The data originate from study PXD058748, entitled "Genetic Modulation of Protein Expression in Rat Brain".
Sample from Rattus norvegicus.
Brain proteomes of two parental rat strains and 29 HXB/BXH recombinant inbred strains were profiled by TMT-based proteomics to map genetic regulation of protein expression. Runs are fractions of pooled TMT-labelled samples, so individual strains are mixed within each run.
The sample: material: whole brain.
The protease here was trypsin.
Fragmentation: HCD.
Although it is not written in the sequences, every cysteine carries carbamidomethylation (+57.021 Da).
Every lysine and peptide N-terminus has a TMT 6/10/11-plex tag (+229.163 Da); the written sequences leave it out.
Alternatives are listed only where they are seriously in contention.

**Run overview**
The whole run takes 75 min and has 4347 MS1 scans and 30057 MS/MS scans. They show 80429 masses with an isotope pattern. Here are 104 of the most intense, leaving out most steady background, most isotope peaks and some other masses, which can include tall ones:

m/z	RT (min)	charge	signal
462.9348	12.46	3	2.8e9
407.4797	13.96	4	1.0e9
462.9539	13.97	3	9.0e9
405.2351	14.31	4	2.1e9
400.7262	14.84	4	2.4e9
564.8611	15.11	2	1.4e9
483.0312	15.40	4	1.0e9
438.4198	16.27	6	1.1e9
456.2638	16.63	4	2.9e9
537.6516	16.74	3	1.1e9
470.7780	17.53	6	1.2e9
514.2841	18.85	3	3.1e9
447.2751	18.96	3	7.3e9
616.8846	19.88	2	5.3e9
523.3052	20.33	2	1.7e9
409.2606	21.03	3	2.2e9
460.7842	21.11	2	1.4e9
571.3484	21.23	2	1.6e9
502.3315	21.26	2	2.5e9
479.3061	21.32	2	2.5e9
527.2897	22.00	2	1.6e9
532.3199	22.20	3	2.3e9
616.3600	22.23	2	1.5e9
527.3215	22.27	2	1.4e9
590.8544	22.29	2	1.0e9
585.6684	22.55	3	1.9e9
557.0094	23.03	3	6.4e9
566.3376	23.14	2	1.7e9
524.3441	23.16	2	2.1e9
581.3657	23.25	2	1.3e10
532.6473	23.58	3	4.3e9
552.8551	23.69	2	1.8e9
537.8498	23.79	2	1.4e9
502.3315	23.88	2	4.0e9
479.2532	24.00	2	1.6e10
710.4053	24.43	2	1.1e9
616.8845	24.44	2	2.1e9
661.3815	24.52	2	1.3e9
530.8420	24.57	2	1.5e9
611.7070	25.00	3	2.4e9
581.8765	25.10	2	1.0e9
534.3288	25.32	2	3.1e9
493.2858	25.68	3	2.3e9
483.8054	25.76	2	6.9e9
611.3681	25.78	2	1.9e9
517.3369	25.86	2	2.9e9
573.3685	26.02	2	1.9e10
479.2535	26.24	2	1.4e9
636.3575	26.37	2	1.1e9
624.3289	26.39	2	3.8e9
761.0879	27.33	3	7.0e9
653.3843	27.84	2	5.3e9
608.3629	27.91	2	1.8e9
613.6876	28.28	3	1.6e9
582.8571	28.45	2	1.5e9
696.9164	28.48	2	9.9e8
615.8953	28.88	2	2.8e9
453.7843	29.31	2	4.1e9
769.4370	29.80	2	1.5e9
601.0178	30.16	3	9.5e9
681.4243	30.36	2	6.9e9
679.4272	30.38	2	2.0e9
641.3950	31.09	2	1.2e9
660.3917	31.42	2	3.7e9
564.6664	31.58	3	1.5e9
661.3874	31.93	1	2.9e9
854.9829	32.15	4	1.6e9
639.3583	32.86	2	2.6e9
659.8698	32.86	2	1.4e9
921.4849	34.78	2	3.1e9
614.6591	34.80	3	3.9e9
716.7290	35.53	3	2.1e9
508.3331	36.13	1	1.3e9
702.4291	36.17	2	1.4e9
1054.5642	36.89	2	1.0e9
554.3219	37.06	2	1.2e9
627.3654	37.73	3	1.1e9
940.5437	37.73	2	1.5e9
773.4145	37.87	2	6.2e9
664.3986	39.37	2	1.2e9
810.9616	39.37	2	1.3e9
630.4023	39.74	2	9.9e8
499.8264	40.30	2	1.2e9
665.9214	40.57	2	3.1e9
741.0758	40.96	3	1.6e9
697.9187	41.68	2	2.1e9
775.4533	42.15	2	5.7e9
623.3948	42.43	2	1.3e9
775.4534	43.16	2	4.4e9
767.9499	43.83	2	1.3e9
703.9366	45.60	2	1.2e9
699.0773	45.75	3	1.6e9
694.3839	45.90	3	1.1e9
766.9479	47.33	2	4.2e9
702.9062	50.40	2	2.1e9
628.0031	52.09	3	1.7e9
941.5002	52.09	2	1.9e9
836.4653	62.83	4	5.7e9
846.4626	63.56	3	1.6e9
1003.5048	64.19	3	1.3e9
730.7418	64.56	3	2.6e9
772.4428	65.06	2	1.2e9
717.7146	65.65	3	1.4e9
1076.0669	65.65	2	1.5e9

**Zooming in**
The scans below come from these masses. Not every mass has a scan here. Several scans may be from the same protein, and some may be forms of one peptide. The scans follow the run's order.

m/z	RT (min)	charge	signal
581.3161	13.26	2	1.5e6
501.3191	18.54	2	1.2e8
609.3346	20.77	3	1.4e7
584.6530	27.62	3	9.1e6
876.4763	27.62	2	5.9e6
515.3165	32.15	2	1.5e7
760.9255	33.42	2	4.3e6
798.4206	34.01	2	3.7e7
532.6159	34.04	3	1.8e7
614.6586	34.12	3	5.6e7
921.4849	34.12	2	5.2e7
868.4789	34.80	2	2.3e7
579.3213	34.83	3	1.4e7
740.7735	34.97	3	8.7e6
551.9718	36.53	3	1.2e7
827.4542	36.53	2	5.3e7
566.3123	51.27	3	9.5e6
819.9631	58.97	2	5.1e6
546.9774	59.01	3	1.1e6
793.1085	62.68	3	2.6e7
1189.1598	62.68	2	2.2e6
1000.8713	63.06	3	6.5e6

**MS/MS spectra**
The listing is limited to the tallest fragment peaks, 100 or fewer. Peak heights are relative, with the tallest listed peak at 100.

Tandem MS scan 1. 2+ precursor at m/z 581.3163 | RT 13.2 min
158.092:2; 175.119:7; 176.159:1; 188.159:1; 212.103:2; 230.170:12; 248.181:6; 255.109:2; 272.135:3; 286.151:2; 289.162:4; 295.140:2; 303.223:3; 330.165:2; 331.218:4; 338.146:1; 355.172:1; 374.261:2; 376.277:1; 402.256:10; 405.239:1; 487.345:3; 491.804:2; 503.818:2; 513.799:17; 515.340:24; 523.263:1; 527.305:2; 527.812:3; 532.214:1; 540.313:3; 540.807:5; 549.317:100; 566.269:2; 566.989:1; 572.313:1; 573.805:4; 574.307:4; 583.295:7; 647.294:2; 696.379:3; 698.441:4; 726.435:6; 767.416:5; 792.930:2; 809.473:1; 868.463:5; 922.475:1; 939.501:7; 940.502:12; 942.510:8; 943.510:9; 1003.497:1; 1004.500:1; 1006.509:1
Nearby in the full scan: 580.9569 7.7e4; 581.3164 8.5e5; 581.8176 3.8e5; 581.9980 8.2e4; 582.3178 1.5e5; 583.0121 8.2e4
Ranking:
1. TALPNM[+15.9949]NR [very high, 99%]
Ion assignments: 549.317 is precursor-CH4SO++; 515.340 is b3+; 230.170 is cleaved tag; 402.256 is b2+; 175.119 is y1+; 583.295 is y5-CH4SO+; 726.435 is b5+; 767.416 is y7-CH4SO+; 331.218 is b1+; 698.441 is a5+; 289.162 is y2+; 487.345 is a3+; 303.223 is a1+; 272.135 is y2-NH3+; 696.379 is y6-CH4SO+; 374.261 is a2+; 647.294 is y5+; 158.092 is y1-NH3+; 809.473 is b6-CH4SO+; 572.313 is precursor-H2O++

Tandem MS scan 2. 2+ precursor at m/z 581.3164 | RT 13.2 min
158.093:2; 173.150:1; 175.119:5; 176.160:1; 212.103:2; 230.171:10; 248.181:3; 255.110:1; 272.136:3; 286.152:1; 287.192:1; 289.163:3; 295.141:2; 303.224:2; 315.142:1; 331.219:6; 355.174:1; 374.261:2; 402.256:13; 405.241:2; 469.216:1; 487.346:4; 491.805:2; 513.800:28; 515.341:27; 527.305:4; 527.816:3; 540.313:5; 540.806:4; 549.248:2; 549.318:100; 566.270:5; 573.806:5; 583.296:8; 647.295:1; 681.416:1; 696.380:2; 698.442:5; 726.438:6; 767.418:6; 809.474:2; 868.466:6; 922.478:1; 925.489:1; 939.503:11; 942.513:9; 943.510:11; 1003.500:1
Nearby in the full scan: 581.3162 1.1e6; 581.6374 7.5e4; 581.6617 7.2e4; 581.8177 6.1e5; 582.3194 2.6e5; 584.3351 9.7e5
Same precursor as scan 1 and at about the same time. Shared peaks include scan 1's b1+, b2+, b3+, b5+, y1+, y2+ and y5+.
Ranking:
1. TALPNM[+15.9949]NR [very high, 99%]
Ion assignments: 549.318 is precursor-CH4SO++; 515.341 is b3+; 402.256 is b2+; 230.171 is cleaved tag; 583.296 is y5-CH4SO+; 726.438 is b5+; 767.418 is y7-CH4SO+; 331.219 is b1+; 175.119 is y1+; 698.442 is a5+; 487.346 is a3+; 289.163 is y2+; 272.136 is y2-NH3+; 696.380 is y6-CH4SO+; 303.224 is a1+; 809.474 is b6-CH4SO+; 374.261 is a2+; 158.093 is y1-NH3+; 647.295 is y5+

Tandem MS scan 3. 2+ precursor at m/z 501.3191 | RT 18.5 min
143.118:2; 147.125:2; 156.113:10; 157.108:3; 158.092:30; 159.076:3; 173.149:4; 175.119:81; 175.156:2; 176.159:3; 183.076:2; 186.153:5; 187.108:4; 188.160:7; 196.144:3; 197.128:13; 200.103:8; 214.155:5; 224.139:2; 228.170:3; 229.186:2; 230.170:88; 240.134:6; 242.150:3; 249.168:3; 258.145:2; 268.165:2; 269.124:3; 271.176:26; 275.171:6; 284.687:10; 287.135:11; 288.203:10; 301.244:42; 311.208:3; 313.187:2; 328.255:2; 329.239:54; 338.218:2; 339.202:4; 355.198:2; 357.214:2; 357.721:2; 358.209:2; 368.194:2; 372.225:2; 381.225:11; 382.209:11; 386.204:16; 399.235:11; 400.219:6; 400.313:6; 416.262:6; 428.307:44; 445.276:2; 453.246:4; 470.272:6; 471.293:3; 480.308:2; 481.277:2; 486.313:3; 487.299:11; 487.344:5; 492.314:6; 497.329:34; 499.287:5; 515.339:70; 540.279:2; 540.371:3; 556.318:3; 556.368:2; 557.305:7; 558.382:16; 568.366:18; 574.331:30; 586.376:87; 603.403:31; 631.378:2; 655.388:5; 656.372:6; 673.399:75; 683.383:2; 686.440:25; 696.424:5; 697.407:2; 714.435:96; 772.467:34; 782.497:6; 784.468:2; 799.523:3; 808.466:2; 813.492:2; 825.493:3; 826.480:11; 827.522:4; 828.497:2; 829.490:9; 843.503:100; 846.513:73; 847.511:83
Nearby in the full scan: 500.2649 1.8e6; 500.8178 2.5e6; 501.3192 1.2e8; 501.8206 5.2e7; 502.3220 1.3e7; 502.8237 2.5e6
Ranking:
1. VVSAQIR [very high, 98%]
Ion assignments: 714.435 is b5+; 230.170 is cleaved tag; 586.376 is b4+; 175.119 is y1+; 673.399 is y6+; 515.339 is b3+; 329.239 is b1+; 428.307 is b2+; 301.244 is a1+; 497.329 is b3-H2O+; 158.092 is y1-NH3+; 574.331 is y5+; 271.176 is y2-NH3+; 686.440 is a5+; 568.366 is b4-H2O+; 386.204 is internal VSAQ; 558.382 is a4+; 487.299 is y4+; 287.135 is internal SAQ; 399.235 is y3-NH3+; 288.203 is y2+; 200.103 is internal AQ; 557.305 is y5-NH3+; 240.134 is internal VSA-H2O; 400.219 is internal SAQI; 492.314 is precursor-H2O++; 416.262 is y3+; 400.313 is a2+; 470.272 is y4-NH3+; 656.372 is y6-NH3+; 487.344 is a3+; 214.155 is internal QI-CO; 655.388 is y6-H2O+; 696.424 is b5-H2O+; 187.108 is internal VS; 827.522 is b6+; 269.124 is internal SAQ-H2O; 159.076 is internal SA; 556.318 is y5-H2O+; 242.150 is internal QI; 799.523 is a6+; 157.108 is y1-H2O+; 313.187 is internal AQI; 697.407 is b5-NH3+; 258.145 is internal VSA

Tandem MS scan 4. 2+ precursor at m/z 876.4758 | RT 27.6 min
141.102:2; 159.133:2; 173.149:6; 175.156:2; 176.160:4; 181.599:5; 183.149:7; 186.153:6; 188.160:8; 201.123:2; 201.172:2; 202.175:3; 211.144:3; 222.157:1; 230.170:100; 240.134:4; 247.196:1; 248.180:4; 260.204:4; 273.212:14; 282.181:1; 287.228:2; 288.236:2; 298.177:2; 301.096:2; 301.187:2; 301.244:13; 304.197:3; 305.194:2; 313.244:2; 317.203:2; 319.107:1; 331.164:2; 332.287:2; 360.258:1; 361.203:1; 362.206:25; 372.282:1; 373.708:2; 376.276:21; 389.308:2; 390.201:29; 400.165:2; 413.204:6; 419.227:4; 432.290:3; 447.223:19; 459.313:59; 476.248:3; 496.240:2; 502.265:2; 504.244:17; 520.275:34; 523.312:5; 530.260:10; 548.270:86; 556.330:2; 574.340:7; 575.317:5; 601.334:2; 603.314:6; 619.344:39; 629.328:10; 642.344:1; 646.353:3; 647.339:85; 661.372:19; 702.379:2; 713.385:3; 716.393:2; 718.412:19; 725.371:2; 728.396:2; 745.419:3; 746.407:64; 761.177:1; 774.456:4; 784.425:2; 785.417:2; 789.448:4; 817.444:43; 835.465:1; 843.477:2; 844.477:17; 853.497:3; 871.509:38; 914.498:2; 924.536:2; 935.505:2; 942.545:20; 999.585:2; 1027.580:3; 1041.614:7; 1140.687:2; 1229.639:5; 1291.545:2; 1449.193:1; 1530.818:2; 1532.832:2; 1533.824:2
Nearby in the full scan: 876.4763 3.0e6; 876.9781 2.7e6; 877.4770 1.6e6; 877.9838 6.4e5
Ranking:
1. CGTVVAPISDM[+15.9949]K [very high, 99%]
Ion assignments: 230.170 is cleaved tag; 548.270 is b3+; 647.339 is b4+; 746.407 is b5+; 459.313 is y2-CH4SO+; 817.444 is b6+; 619.344 is a4+; 871.509 is y6-CH4SO+; 520.275 is a3+; 390.201 is b1+; 362.206 is a1+; 376.276 is y1+; 942.545 is y7-CH4SO+; 447.223 is b2+; 718.412 is a5+; 661.372 is y4-CH4SO+; 844.477 is precursor-CH4SO++; 629.328 is b4-H2O+; 530.260 is b3-H2O+; 1041.614 is y8-CH4SO+; 574.340 is y3-CH4SO+; 183.149 is internal PI-CO; 413.204 is internal PISD; 1229.639 is b10+; 523.312 is y2+; 419.227 is a2+; 789.448 is a6+; 774.456 is y5-CH4SO+; 1027.580 is b8+; 211.144 is internal PI; 999.585 is a8+; 914.498 is b7+; 1140.687 is y9-CH4SO+; 935.505 is y6+; 298.177 is internal PIS; 728.396 is b5-H2O+; 201.123 is internal TV; 725.371 is y4+; 282.181 is internal API

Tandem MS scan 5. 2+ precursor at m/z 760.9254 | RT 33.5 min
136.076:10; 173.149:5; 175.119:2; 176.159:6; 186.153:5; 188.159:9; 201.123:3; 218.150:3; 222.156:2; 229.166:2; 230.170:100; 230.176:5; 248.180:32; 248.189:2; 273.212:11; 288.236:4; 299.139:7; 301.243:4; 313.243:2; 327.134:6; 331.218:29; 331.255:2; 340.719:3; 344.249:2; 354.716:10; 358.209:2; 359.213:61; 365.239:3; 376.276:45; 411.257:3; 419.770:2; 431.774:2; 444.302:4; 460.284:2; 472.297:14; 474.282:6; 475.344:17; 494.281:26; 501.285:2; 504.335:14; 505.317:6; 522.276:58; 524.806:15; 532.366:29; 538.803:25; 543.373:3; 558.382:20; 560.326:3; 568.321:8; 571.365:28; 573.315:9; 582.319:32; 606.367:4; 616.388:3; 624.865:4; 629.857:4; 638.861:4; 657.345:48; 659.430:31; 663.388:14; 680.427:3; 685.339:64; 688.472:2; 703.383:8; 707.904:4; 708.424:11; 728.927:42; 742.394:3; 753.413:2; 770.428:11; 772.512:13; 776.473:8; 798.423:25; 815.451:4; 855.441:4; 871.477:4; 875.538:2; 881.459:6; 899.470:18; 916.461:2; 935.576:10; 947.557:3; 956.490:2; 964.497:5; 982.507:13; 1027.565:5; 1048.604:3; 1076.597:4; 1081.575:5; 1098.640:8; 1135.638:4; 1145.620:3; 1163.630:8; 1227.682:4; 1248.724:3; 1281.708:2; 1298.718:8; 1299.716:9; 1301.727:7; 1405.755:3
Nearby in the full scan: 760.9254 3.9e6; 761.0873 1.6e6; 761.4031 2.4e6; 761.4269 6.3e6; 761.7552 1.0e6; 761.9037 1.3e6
Ranking:
1. EYYITM[+15.9949]VK [very high, 99%]
Ion assignments: 230.170 is cleaved tag; 685.339 is b3+; 359.213 is b1+; 522.276 is b2+; 657.345 is a3+; 376.276 is y1+; 728.927 is precursor-CH4SO++; 659.430 is y4-CH4SO+; 331.218 is a1+; 494.281 is a2+; 798.423 is b4+; 558.382 is y3-CH4SO+; 899.470 is b5+; 475.344 is y2+; 982.507 is b6-CH4SO+; 772.512 is y5-CH4SO+; 770.428 is a4+; 935.576 is y6-CH4SO+; 136.076 is immonium Y; 573.315 is y7-NH3++; 1098.640 is y7-CH4SO+; 881.459 is b5-H2O+; 1081.575 is b7-CH4SO+; 871.477 is a5+; 1145.620 is y7-NH3+

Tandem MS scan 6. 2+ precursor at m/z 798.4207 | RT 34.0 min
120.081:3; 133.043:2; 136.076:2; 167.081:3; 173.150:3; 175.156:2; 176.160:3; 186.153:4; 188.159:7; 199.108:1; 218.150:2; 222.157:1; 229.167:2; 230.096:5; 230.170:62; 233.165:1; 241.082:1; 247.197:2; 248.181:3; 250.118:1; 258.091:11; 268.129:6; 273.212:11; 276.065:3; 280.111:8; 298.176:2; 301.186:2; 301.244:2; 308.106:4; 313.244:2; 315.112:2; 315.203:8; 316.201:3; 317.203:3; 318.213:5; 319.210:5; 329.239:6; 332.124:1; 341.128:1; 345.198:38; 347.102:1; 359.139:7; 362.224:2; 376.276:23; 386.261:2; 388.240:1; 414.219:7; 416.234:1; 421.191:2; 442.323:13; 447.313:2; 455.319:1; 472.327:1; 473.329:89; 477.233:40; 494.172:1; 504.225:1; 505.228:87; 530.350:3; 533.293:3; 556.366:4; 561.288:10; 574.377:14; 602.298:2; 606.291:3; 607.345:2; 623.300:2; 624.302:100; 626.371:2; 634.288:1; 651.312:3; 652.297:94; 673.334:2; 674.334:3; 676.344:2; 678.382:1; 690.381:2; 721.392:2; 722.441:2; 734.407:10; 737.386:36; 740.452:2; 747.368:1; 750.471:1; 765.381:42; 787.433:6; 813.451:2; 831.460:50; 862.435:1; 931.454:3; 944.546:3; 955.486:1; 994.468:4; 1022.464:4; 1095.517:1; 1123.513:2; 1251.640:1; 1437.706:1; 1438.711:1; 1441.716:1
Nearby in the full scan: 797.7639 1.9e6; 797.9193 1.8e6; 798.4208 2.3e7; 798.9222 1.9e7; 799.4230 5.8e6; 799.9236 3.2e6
Ranking:
1. DCFIPCTPK [very high, 99%]
Ion assignments: 624.302 is a3+; 652.297 is b3+; 473.329 is y2+; 505.228 is b2+; 230.170 is cleaved tag; 831.460 is y5+; 765.381 is b4+; 477.233 is a2+; 345.198 is b1+; 737.386 is a4+; 376.276 is y1+; 574.377 is y3+; 258.091 is internal PC; 734.407 is y4+; 280.111 is internal CF-CO; 359.139 is internal PCT; 230.096 is internal PC-CO; 994.468 is a6+; 1022.464 is b6+; 308.106 is internal CF; 556.366 is y3-H2O+; 317.203 is a1+; 944.546 is y6+; 120.081 is immonium F; 813.451 is y5-H2O+; 1123.513 is b7+; 421.191 is internal CFI; 133.043 is immonium C(cam); 341.128 is internal PCT-H2O; 862.435 is b5+; 1251.640 is y8+; 199.108 is internal TP; 1095.517 is a7+; 747.368 is b4-H2O+; 455.319 is y2-H2O+; 416.234 is y5++; 634.288 is b3-H2O+

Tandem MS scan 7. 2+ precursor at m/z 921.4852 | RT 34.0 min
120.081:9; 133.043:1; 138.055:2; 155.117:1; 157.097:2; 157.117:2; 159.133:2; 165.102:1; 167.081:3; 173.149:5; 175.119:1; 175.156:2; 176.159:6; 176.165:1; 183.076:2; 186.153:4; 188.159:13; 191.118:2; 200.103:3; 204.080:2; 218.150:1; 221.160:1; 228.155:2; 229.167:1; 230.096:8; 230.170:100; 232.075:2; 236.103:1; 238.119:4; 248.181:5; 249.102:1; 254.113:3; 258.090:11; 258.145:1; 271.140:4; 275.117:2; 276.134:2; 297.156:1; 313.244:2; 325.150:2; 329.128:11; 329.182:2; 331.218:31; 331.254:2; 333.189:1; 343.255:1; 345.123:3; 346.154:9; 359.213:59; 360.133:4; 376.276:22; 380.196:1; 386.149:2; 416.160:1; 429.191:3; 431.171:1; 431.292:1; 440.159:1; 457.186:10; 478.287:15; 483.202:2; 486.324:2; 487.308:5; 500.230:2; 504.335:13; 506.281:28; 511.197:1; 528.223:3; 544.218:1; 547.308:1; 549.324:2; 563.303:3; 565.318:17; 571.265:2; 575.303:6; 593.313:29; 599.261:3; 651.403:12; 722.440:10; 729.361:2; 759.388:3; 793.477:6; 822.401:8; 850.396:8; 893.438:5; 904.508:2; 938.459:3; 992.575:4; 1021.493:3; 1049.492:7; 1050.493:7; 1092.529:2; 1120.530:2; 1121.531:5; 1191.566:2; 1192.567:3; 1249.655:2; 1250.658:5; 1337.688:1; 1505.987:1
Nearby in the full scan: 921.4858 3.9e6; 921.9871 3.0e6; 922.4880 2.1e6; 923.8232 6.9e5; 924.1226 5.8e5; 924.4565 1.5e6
Ranking:
1. EFSPCAQAAFQK [very high, 99%]
Ion assignments: 230.170 is cleaved tag; 359.213 is b1+; 331.218 is a1+; 593.313 is b3+; 506.281 is b2+; 376.276 is y1+; 565.318 is a3+; 478.287 is a2+; 504.335 is y2+; 651.403 is y3+; 258.090 is internal PC; 329.128 is internal PCA; 457.186 is internal PCAQ; 722.440 is y4+; 120.081 is immonium F; 822.401 is a5+; 850.396 is b5+; 230.096 is internal PC-CO; 1050.493 is b7+ 13C; 1049.492 is b7+; 793.477 is y5+; 575.303 is b3-H2O+; 487.308 is y2-NH3+; 271.140 is internal AQA; 360.133 is internal CAQ; 992.575 is y7+; 200.103 is internal AQ; 528.223 is internal PCAQA; 599.261 is internal PCAQAA; 345.123 is internal SPC; 1021.493 is a7+; 1120.530 is b8+; 276.134 is internal FQ; 232.075 is internal CA; 904.508 is y6-NH3+; 204.080 is internal CA-CO; 1092.529 is a8+; 1249.655 is y9+; 1191.566 is b9+; 486.324 is y2-H2O+; 133.043 is immonium C(cam); 416.160 is internal SPCA; 431.171 is internal CAQA

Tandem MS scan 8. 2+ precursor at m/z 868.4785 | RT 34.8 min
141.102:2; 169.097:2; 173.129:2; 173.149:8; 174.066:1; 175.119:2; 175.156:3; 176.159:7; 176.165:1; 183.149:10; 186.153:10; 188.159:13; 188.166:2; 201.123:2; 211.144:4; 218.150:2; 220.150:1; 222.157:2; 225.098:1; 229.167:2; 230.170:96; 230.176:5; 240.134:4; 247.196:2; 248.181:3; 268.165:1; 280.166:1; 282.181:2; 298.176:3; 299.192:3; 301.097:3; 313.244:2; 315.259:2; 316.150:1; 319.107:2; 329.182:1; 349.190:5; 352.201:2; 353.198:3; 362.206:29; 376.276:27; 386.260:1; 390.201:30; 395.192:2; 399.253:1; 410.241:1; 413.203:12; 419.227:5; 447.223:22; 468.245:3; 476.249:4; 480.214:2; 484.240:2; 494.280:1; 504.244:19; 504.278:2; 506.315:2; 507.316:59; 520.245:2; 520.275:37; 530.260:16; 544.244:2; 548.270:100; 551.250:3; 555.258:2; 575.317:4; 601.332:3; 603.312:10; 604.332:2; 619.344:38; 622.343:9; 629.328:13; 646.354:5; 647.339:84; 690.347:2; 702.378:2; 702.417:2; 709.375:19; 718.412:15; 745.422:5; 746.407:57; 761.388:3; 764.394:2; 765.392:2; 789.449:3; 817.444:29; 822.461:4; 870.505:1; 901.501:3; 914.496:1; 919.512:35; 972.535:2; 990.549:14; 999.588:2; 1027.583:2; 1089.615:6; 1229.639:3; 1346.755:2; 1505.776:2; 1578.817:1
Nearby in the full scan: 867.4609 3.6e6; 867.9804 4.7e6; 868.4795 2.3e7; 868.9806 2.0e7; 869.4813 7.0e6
Relative to scan 4, this peptide measures about 15.99 Da lighter. Recurring here: that scan's b3+, b4+, b5+, b6+, b7+, b8+, b10+ and y1+. Moved by the same mass: scan 4's y2+ to 507.316, y4+ to 709.375, y6+ to 919.512.
Ranking:
1. CGTVVAPISDMK [very high, 99%]
Ion assignments: 548.270 is b3+; 230.170 is cleaved tag; 647.339 is b4+; 507.316 is y2+; 746.407 is b5+; 619.344 is a4+; 520.275 is a3+; 919.512 is y6+; 390.201 is b1+; 817.444 is b6+; 362.206 is a1+; 376.276 is y1+; 447.223 is b2+; 709.375 is y4+; 530.260 is b3-H2O+; 718.412 is a5+; 990.549 is y7+; 629.328 is b4-H2O+; 413.203 is internal PISD; 183.149 is internal PI-CO; 622.343 is y3+; 1089.615 is y8+; 419.227 is a2+; 211.144 is internal PI; 822.461 is y5+; 901.501 is y6-H2O+; 789.449 is a6+; 298.176 is internal PIS; 1229.639 is b10+; 1027.583 is b8+; 201.123 is internal TV; 169.097 is internal AP; 1346.755 is y11+; 282.181 is internal API; 141.102 is internal AP-CO; 173.129 is internal TV-CO; 544.244 is internal PISDM; 972.535 is y7-H2O+; 999.588 is a8+; 604.332 is y3-H2O+; 316.150 is internal ISD; 914.496 is b7+; 280.166 is internal PIS-H2O; 268.165 is internal VAP

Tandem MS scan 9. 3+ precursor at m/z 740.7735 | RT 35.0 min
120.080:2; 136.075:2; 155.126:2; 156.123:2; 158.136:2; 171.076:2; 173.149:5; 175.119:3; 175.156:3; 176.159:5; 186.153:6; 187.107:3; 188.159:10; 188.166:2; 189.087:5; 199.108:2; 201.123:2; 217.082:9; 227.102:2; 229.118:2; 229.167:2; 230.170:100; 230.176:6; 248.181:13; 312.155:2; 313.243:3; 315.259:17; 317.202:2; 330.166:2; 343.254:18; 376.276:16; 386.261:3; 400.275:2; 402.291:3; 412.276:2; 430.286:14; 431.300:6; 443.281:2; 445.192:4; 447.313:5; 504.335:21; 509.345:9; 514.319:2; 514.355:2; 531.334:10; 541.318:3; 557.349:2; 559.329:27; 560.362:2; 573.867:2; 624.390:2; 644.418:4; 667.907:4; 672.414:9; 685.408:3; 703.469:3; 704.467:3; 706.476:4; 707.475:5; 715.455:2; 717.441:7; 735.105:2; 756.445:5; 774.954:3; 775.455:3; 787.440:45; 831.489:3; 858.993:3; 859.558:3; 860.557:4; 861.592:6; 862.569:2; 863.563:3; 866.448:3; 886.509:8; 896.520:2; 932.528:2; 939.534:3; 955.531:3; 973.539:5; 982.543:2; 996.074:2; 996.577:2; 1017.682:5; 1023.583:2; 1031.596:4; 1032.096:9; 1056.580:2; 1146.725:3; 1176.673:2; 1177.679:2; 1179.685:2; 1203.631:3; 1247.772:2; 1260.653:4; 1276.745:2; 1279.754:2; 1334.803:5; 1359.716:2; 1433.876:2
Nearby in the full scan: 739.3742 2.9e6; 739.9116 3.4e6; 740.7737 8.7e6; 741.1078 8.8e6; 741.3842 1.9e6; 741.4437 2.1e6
Ranking:
1. LSEIDVSTEGVKGAK [very high, 99%]
Ion assignments: 230.170 is cleaved tag; 787.440 is b5+; 559.329 is b3+; 504.335 is y3+; 343.254 is b1+; 315.259 is a1+; 376.276 is y1+; 430.286 is b2+; 531.334 is a3+; 672.414 is b4+; 509.345 is y6++; 217.082 is internal SE; 886.509 is b6+; 717.441 is y10++; 861.592 is y4+; 431.300 is y4++; 1017.682 is y6+; 447.313 is y2+; 973.539 is b7+; 1334.803 is y9+; 189.087 is internal ST; 445.192 is internal SEID; 667.907 is y9++; 1260.653 is b10+; 644.418 is a4+; 1203.631 is b9+; 402.291 is a2+; 858.993 is b12++; 775.455 is y11++ 13C; 939.534 is y14++; 1146.725 is y7+; 955.531 is b7-H2O+; 187.107 is internal VS; 831.489 is y12++; 541.318 is b3-H2O+; 774.954 is y11++; 229.118 is internal ID; 624.390 is y8++; 171.076 is internal ST-H2O; 330.166 is internal SEI; 573.867 is y7++; 735.105 is precursor-NH3+++; 1056.580 is b8-H2O+; 201.123 is internal ID-CO; 1433.876 is y10+; 312.155 is internal SEI-H2O; 412.276 is b2-H2O+; 514.355 is internal GVK; 1359.716 is b11+; 1247.772 is y8+

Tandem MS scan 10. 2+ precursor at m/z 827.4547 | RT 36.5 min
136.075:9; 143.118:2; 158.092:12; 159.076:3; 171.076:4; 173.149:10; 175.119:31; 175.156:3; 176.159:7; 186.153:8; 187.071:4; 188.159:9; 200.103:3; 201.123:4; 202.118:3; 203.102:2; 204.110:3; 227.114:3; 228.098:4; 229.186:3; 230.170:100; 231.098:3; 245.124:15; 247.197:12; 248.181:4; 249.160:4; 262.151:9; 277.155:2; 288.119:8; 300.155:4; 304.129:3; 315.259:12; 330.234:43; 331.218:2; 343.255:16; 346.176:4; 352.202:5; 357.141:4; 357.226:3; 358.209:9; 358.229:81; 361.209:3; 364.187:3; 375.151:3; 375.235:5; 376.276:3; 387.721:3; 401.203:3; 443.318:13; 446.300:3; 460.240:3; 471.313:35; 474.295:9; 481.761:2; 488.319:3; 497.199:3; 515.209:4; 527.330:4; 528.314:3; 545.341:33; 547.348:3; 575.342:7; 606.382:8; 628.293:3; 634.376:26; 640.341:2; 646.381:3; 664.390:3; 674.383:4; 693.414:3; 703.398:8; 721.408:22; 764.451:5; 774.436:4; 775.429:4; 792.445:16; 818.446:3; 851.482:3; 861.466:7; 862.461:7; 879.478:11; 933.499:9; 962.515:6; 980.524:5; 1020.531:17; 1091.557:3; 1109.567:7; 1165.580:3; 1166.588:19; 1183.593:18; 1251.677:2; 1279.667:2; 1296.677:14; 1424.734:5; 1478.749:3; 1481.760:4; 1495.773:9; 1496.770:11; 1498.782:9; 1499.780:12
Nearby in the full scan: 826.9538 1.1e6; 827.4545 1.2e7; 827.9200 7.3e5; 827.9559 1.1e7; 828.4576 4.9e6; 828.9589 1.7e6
Ranking:
1. QLYSASTEGLLSR [very high, 99%]
Ion assignments: 230.170 is cleaved tag; 358.229 is b1+; 330.234 is a1+; 471.313 is b2+; 545.341 is y5+; 175.119 is y1+; 634.376 is b3+; 721.408 is b4+; 1166.588 is b9+; 1183.593 is y11+; 1020.531 is y10+; 792.445 is b5+; 245.124 is y2-NH3+; 1296.677 is y12+; 443.318 is a2+; 158.092 is y1-NH3+; 879.478 is b6+; 933.499 is y9+; 136.075 is immonium Y; 358.209 is y3-NH3+; 262.151 is y2+; 606.382 is a3+; 703.398 is b4-H2O+; 288.119 is internal TEG; 1109.567 is b8+; 862.461 is y8+; 861.466 is b6-H2O+; 962.515 is b7-H2O+; 980.524 is b7+; 375.235 is y3+; 764.451 is a5+; 774.436 is b5-H2O+; 674.383 is y6+; 249.160 is internal LY-CO; 346.176 is internal LYS-H2O; 201.123 is internal LS; 775.429 is y7+; 187.071 is internal EG; 527.330 is y5-H2O+; 300.155 is internal EGL; 851.482 is a6+; 375.151 is internal STEG; 364.187 is internal LYS; 693.414 is a4+; 488.319 is y4+; 159.076 is internal SA; 1091.557 is b8-H2O+; 401.203 is internal TEGL; 1165.580 is y11-H2O+; 818.446 is precursor-H2O++; 357.226 is y3-H2O+; 231.098 is internal TE; 528.314 is y5-NH3+; 1279.667 is b10+; 203.102 is internal TE-CO; 277.155 is internal LY; 1251.677 is a10+

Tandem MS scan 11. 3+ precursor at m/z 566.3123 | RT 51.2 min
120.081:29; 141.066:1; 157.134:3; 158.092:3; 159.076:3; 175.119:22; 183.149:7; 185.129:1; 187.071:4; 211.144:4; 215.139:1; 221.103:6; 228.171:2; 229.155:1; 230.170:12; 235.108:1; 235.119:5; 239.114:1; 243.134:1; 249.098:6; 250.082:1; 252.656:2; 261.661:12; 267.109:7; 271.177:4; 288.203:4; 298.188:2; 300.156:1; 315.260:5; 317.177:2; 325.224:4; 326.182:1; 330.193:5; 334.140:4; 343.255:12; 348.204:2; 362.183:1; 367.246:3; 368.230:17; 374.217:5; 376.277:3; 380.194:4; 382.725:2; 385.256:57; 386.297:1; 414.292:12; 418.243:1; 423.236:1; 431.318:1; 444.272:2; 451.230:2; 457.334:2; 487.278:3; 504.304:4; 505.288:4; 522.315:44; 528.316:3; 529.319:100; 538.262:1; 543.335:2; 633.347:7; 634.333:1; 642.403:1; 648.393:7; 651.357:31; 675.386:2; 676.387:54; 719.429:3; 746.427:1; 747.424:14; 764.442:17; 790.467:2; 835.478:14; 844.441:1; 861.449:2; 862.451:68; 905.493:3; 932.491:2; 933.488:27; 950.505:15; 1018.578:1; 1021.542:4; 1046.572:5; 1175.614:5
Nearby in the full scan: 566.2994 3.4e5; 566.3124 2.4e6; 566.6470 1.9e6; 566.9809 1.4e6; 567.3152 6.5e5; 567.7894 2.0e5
Ranking:
1. LADFADALEHPLR [very high, 99%]
Ion assignments: 529.319 is b3+; 862.451 is b6+; 385.256 is y3+; 676.387 is b4+; 522.315 is y4+; 651.357 is y5+; 120.081 is immonium F; 933.488 is b7+; 175.119 is y1+; 368.230 is y3-NH3+; 764.442 is y6+; 950.505 is y8+; 747.424 is b5+; 835.478 is y7+; 230.170 is cleaved tag; 343.255 is b1+; 414.292 is b2+; 261.661 is y4++; 648.393 is a4+; 267.109 is internal EH; 633.347 is y5-H2O+; 183.149 is internal PL-CO; 249.098 is internal EH-H2O; 235.119 is internal HP; 1046.572 is b8+; 315.260 is a1+; 1175.614 is b9+; 211.144 is internal PL; 505.288 is y4-NH3+; 288.203 is y2+; 271.177 is y2-NH3+; 1021.542 is y9+; 187.071 is internal AD; 380.194 is internal LEH; 504.304 is y4-H2O+; 334.140 is internal ADF; 905.493 is a7+; 367.246 is y3-H2O+; 157.134 is internal AL-CO; 719.429 is a5+; 158.092 is y1-NH3+; 159.076 is internal AD-CO; 451.230 is internal ALEH; 317.177 is y5-H2O++; 348.204 is internal HPL; 932.491 is y8-H2O+; 382.725 is y6++; 386.297 is a2+; 634.333 is y5-NH3+; 418.243 is y7++; 362.183 is internal LEH-H2O; 243.134 is internal LE; 300.156 is internal DAL; 239.114 is internal EH-CO; 844.441 is b6-H2O+; 326.182 is y5++; 185.129 is internal AL; 746.427 is y6-H2O+; 1018.578 is a8+; 215.139 is internal LE-CO

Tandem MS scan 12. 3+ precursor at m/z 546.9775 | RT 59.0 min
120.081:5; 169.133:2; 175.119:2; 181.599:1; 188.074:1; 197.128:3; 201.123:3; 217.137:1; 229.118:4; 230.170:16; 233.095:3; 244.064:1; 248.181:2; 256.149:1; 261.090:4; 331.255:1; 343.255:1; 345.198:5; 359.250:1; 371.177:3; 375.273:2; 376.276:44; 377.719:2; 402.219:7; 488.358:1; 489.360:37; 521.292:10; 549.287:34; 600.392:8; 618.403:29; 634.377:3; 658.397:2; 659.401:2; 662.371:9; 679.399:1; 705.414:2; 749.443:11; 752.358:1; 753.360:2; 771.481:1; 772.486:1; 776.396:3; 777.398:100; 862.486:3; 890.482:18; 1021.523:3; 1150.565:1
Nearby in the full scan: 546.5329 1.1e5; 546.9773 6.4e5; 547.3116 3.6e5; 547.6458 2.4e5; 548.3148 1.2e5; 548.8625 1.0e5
Ranking:
1. DGFIDLMELK [very high, 99%]
Ion assignments: 777.398 is b5+; 376.276 is y1+; 489.360 is y2+; 549.287 is b3+; 618.403 is y3+; 890.482 is b6+; 230.170 is cleaved tag; 749.443 is y4+; 521.292 is a3+; 662.371 is b4+; 600.392 is y3-H2O+; 402.219 is b2+; 120.081 is immonium F; 345.198 is b1+; 261.090 is internal ME; 229.118 is internal ID; 634.377 is a4+; 1021.523 is b7+; 862.486 is a6+; 233.095 is internal ME-CO; 201.123 is internal ID-CO; 1150.565 is b8+; 359.250 is y1-NH3+

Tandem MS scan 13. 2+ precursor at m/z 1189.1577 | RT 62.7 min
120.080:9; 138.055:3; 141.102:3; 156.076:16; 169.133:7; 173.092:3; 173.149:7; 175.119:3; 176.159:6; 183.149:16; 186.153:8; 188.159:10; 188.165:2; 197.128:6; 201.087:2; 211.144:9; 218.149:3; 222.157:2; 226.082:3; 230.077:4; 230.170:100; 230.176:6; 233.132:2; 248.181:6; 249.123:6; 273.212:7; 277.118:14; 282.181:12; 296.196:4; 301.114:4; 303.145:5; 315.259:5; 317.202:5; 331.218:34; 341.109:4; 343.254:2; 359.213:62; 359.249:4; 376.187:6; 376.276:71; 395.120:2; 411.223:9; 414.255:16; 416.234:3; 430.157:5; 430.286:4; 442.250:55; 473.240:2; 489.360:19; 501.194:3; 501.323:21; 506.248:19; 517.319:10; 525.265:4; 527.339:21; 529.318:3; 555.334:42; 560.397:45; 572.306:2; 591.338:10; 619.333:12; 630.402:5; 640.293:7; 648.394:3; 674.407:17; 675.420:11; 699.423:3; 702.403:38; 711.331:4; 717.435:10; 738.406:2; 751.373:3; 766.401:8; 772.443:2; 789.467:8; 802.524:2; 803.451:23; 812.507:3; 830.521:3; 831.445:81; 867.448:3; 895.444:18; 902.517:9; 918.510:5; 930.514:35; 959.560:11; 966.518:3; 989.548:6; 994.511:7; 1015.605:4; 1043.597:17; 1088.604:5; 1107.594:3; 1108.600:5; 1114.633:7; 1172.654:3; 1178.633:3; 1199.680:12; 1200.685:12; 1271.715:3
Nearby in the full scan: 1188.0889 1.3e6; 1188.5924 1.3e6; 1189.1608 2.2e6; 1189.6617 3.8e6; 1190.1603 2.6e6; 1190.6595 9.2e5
Ranking:
1. EM[+15.9949]IFEVLAPLAENDAIK [very high, 99%]
Ion assignments: 230.170 is cleaved tag; 831.445 is b5-CH4SO+; 376.276 is y1+; 359.213 is b1+; 442.250 is b2-CH4SO+; 560.397 is y3+; 555.334 is b3-CH4SO+; 702.403 is b4-CH4SO+; 930.514 is b6-CH4SO+; 331.218 is a1+; 489.360 is y2+; 506.248 is b2+; 895.444 is b5+; 1043.597 is b7-CH4SO+; 1200.685 is y9+ 13C; 282.181 is internal LAP; 1199.680 is y9+; 619.333 is b3+; 675.420 is y4+; 591.338 is a3+; 411.223 is internal PLAE; 120.080 is immonium F; 766.401 is b4+; 789.467 is y5+; 1114.633 is b8-CH4SO+; 640.293 is internal PLAEND; 994.511 is b6+; 376.187 is internal FEV; 989.548 is y7+; 430.157 is internal AEND; 918.510 is y6+; 301.114 is internal NDA; 359.249 is y1-NH3+; 525.265 is internal PLAEN; 1107.594 is b7+; 966.518 is a6+; 867.448 is a5+; 1178.633 is b8+; 738.406 is a4+; 772.443 is y5-NH3+

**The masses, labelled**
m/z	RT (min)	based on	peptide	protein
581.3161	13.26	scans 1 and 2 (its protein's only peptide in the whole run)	TALPNM[+15.9949]NR	Cdh10 (rests on one peptide)
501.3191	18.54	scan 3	VVSAQIR	Mthfd1
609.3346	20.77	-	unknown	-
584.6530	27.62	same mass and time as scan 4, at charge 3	CGTVVAPISDM[+15.9949]K	Dpp10
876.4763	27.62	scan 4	CGTVVAPISDM[+15.9949]K	Dpp10
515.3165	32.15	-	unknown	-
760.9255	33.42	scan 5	EYYITM[+15.9949]VK	Dpp10 (or a close relative)
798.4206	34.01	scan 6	DCFIPCTPK	Mthfd1
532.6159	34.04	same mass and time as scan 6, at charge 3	DCFIPCTPK	Mthfd1
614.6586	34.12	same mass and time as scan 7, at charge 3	EFSPCAQAAFQK	a variant or close relative of Hemoglobin subunit beta-2 (P11517)
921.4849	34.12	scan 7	EFSPCAQAAFQK	a variant or close relative of Hemoglobin subunit beta-2 (P11517)
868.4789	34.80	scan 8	CGTVVAPISDMK	Dpp10
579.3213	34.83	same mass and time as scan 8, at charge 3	CGTVVAPISDMK	Dpp10
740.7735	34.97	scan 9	LSEIDVSTEGVKGAK	Efhd2
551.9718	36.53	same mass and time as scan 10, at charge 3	QLYSASTEGLLSR	Dpp10
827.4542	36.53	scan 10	QLYSASTEGLLSR	Dpp10
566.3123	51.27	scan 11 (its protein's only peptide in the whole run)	LADFADALEHPLR	Scn8a (rests on one peptide)
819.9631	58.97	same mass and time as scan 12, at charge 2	DGFIDLMELK	Efhd2
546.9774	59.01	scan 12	DGFIDLMELK	Efhd2
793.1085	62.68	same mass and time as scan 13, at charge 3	EM[+15.9949]IFEVLAPLAENDAIK	Rap1gds1
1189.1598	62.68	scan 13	EM[+15.9949]IFEVLAPLAENDAIK	Rap1gds1
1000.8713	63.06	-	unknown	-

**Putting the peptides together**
- Scans 3 and 6: 2 peptides of C-1-tetrahydrofolate synthase, cytoplasmic (Mthfd1, P27653). These scans cover residues 11-17 and 142-150 of its 935 residues.
- Scans 4, 5, 8 and 10: 3 peptides of Inactive dipeptidyl peptidase 10 (Dpp10, Q6Q629). These scans cover residues 318-325, 451-463 and 670-681 of its 796 residues. 1 of the peptides could also come from a close relative.
- Scans 9 and 12: 2 peptides of EF-hand domain-containing protein D2 (Efhd2, Q4FZY0). These scans cover residues 108-117 and 176-190 of its 239 residues.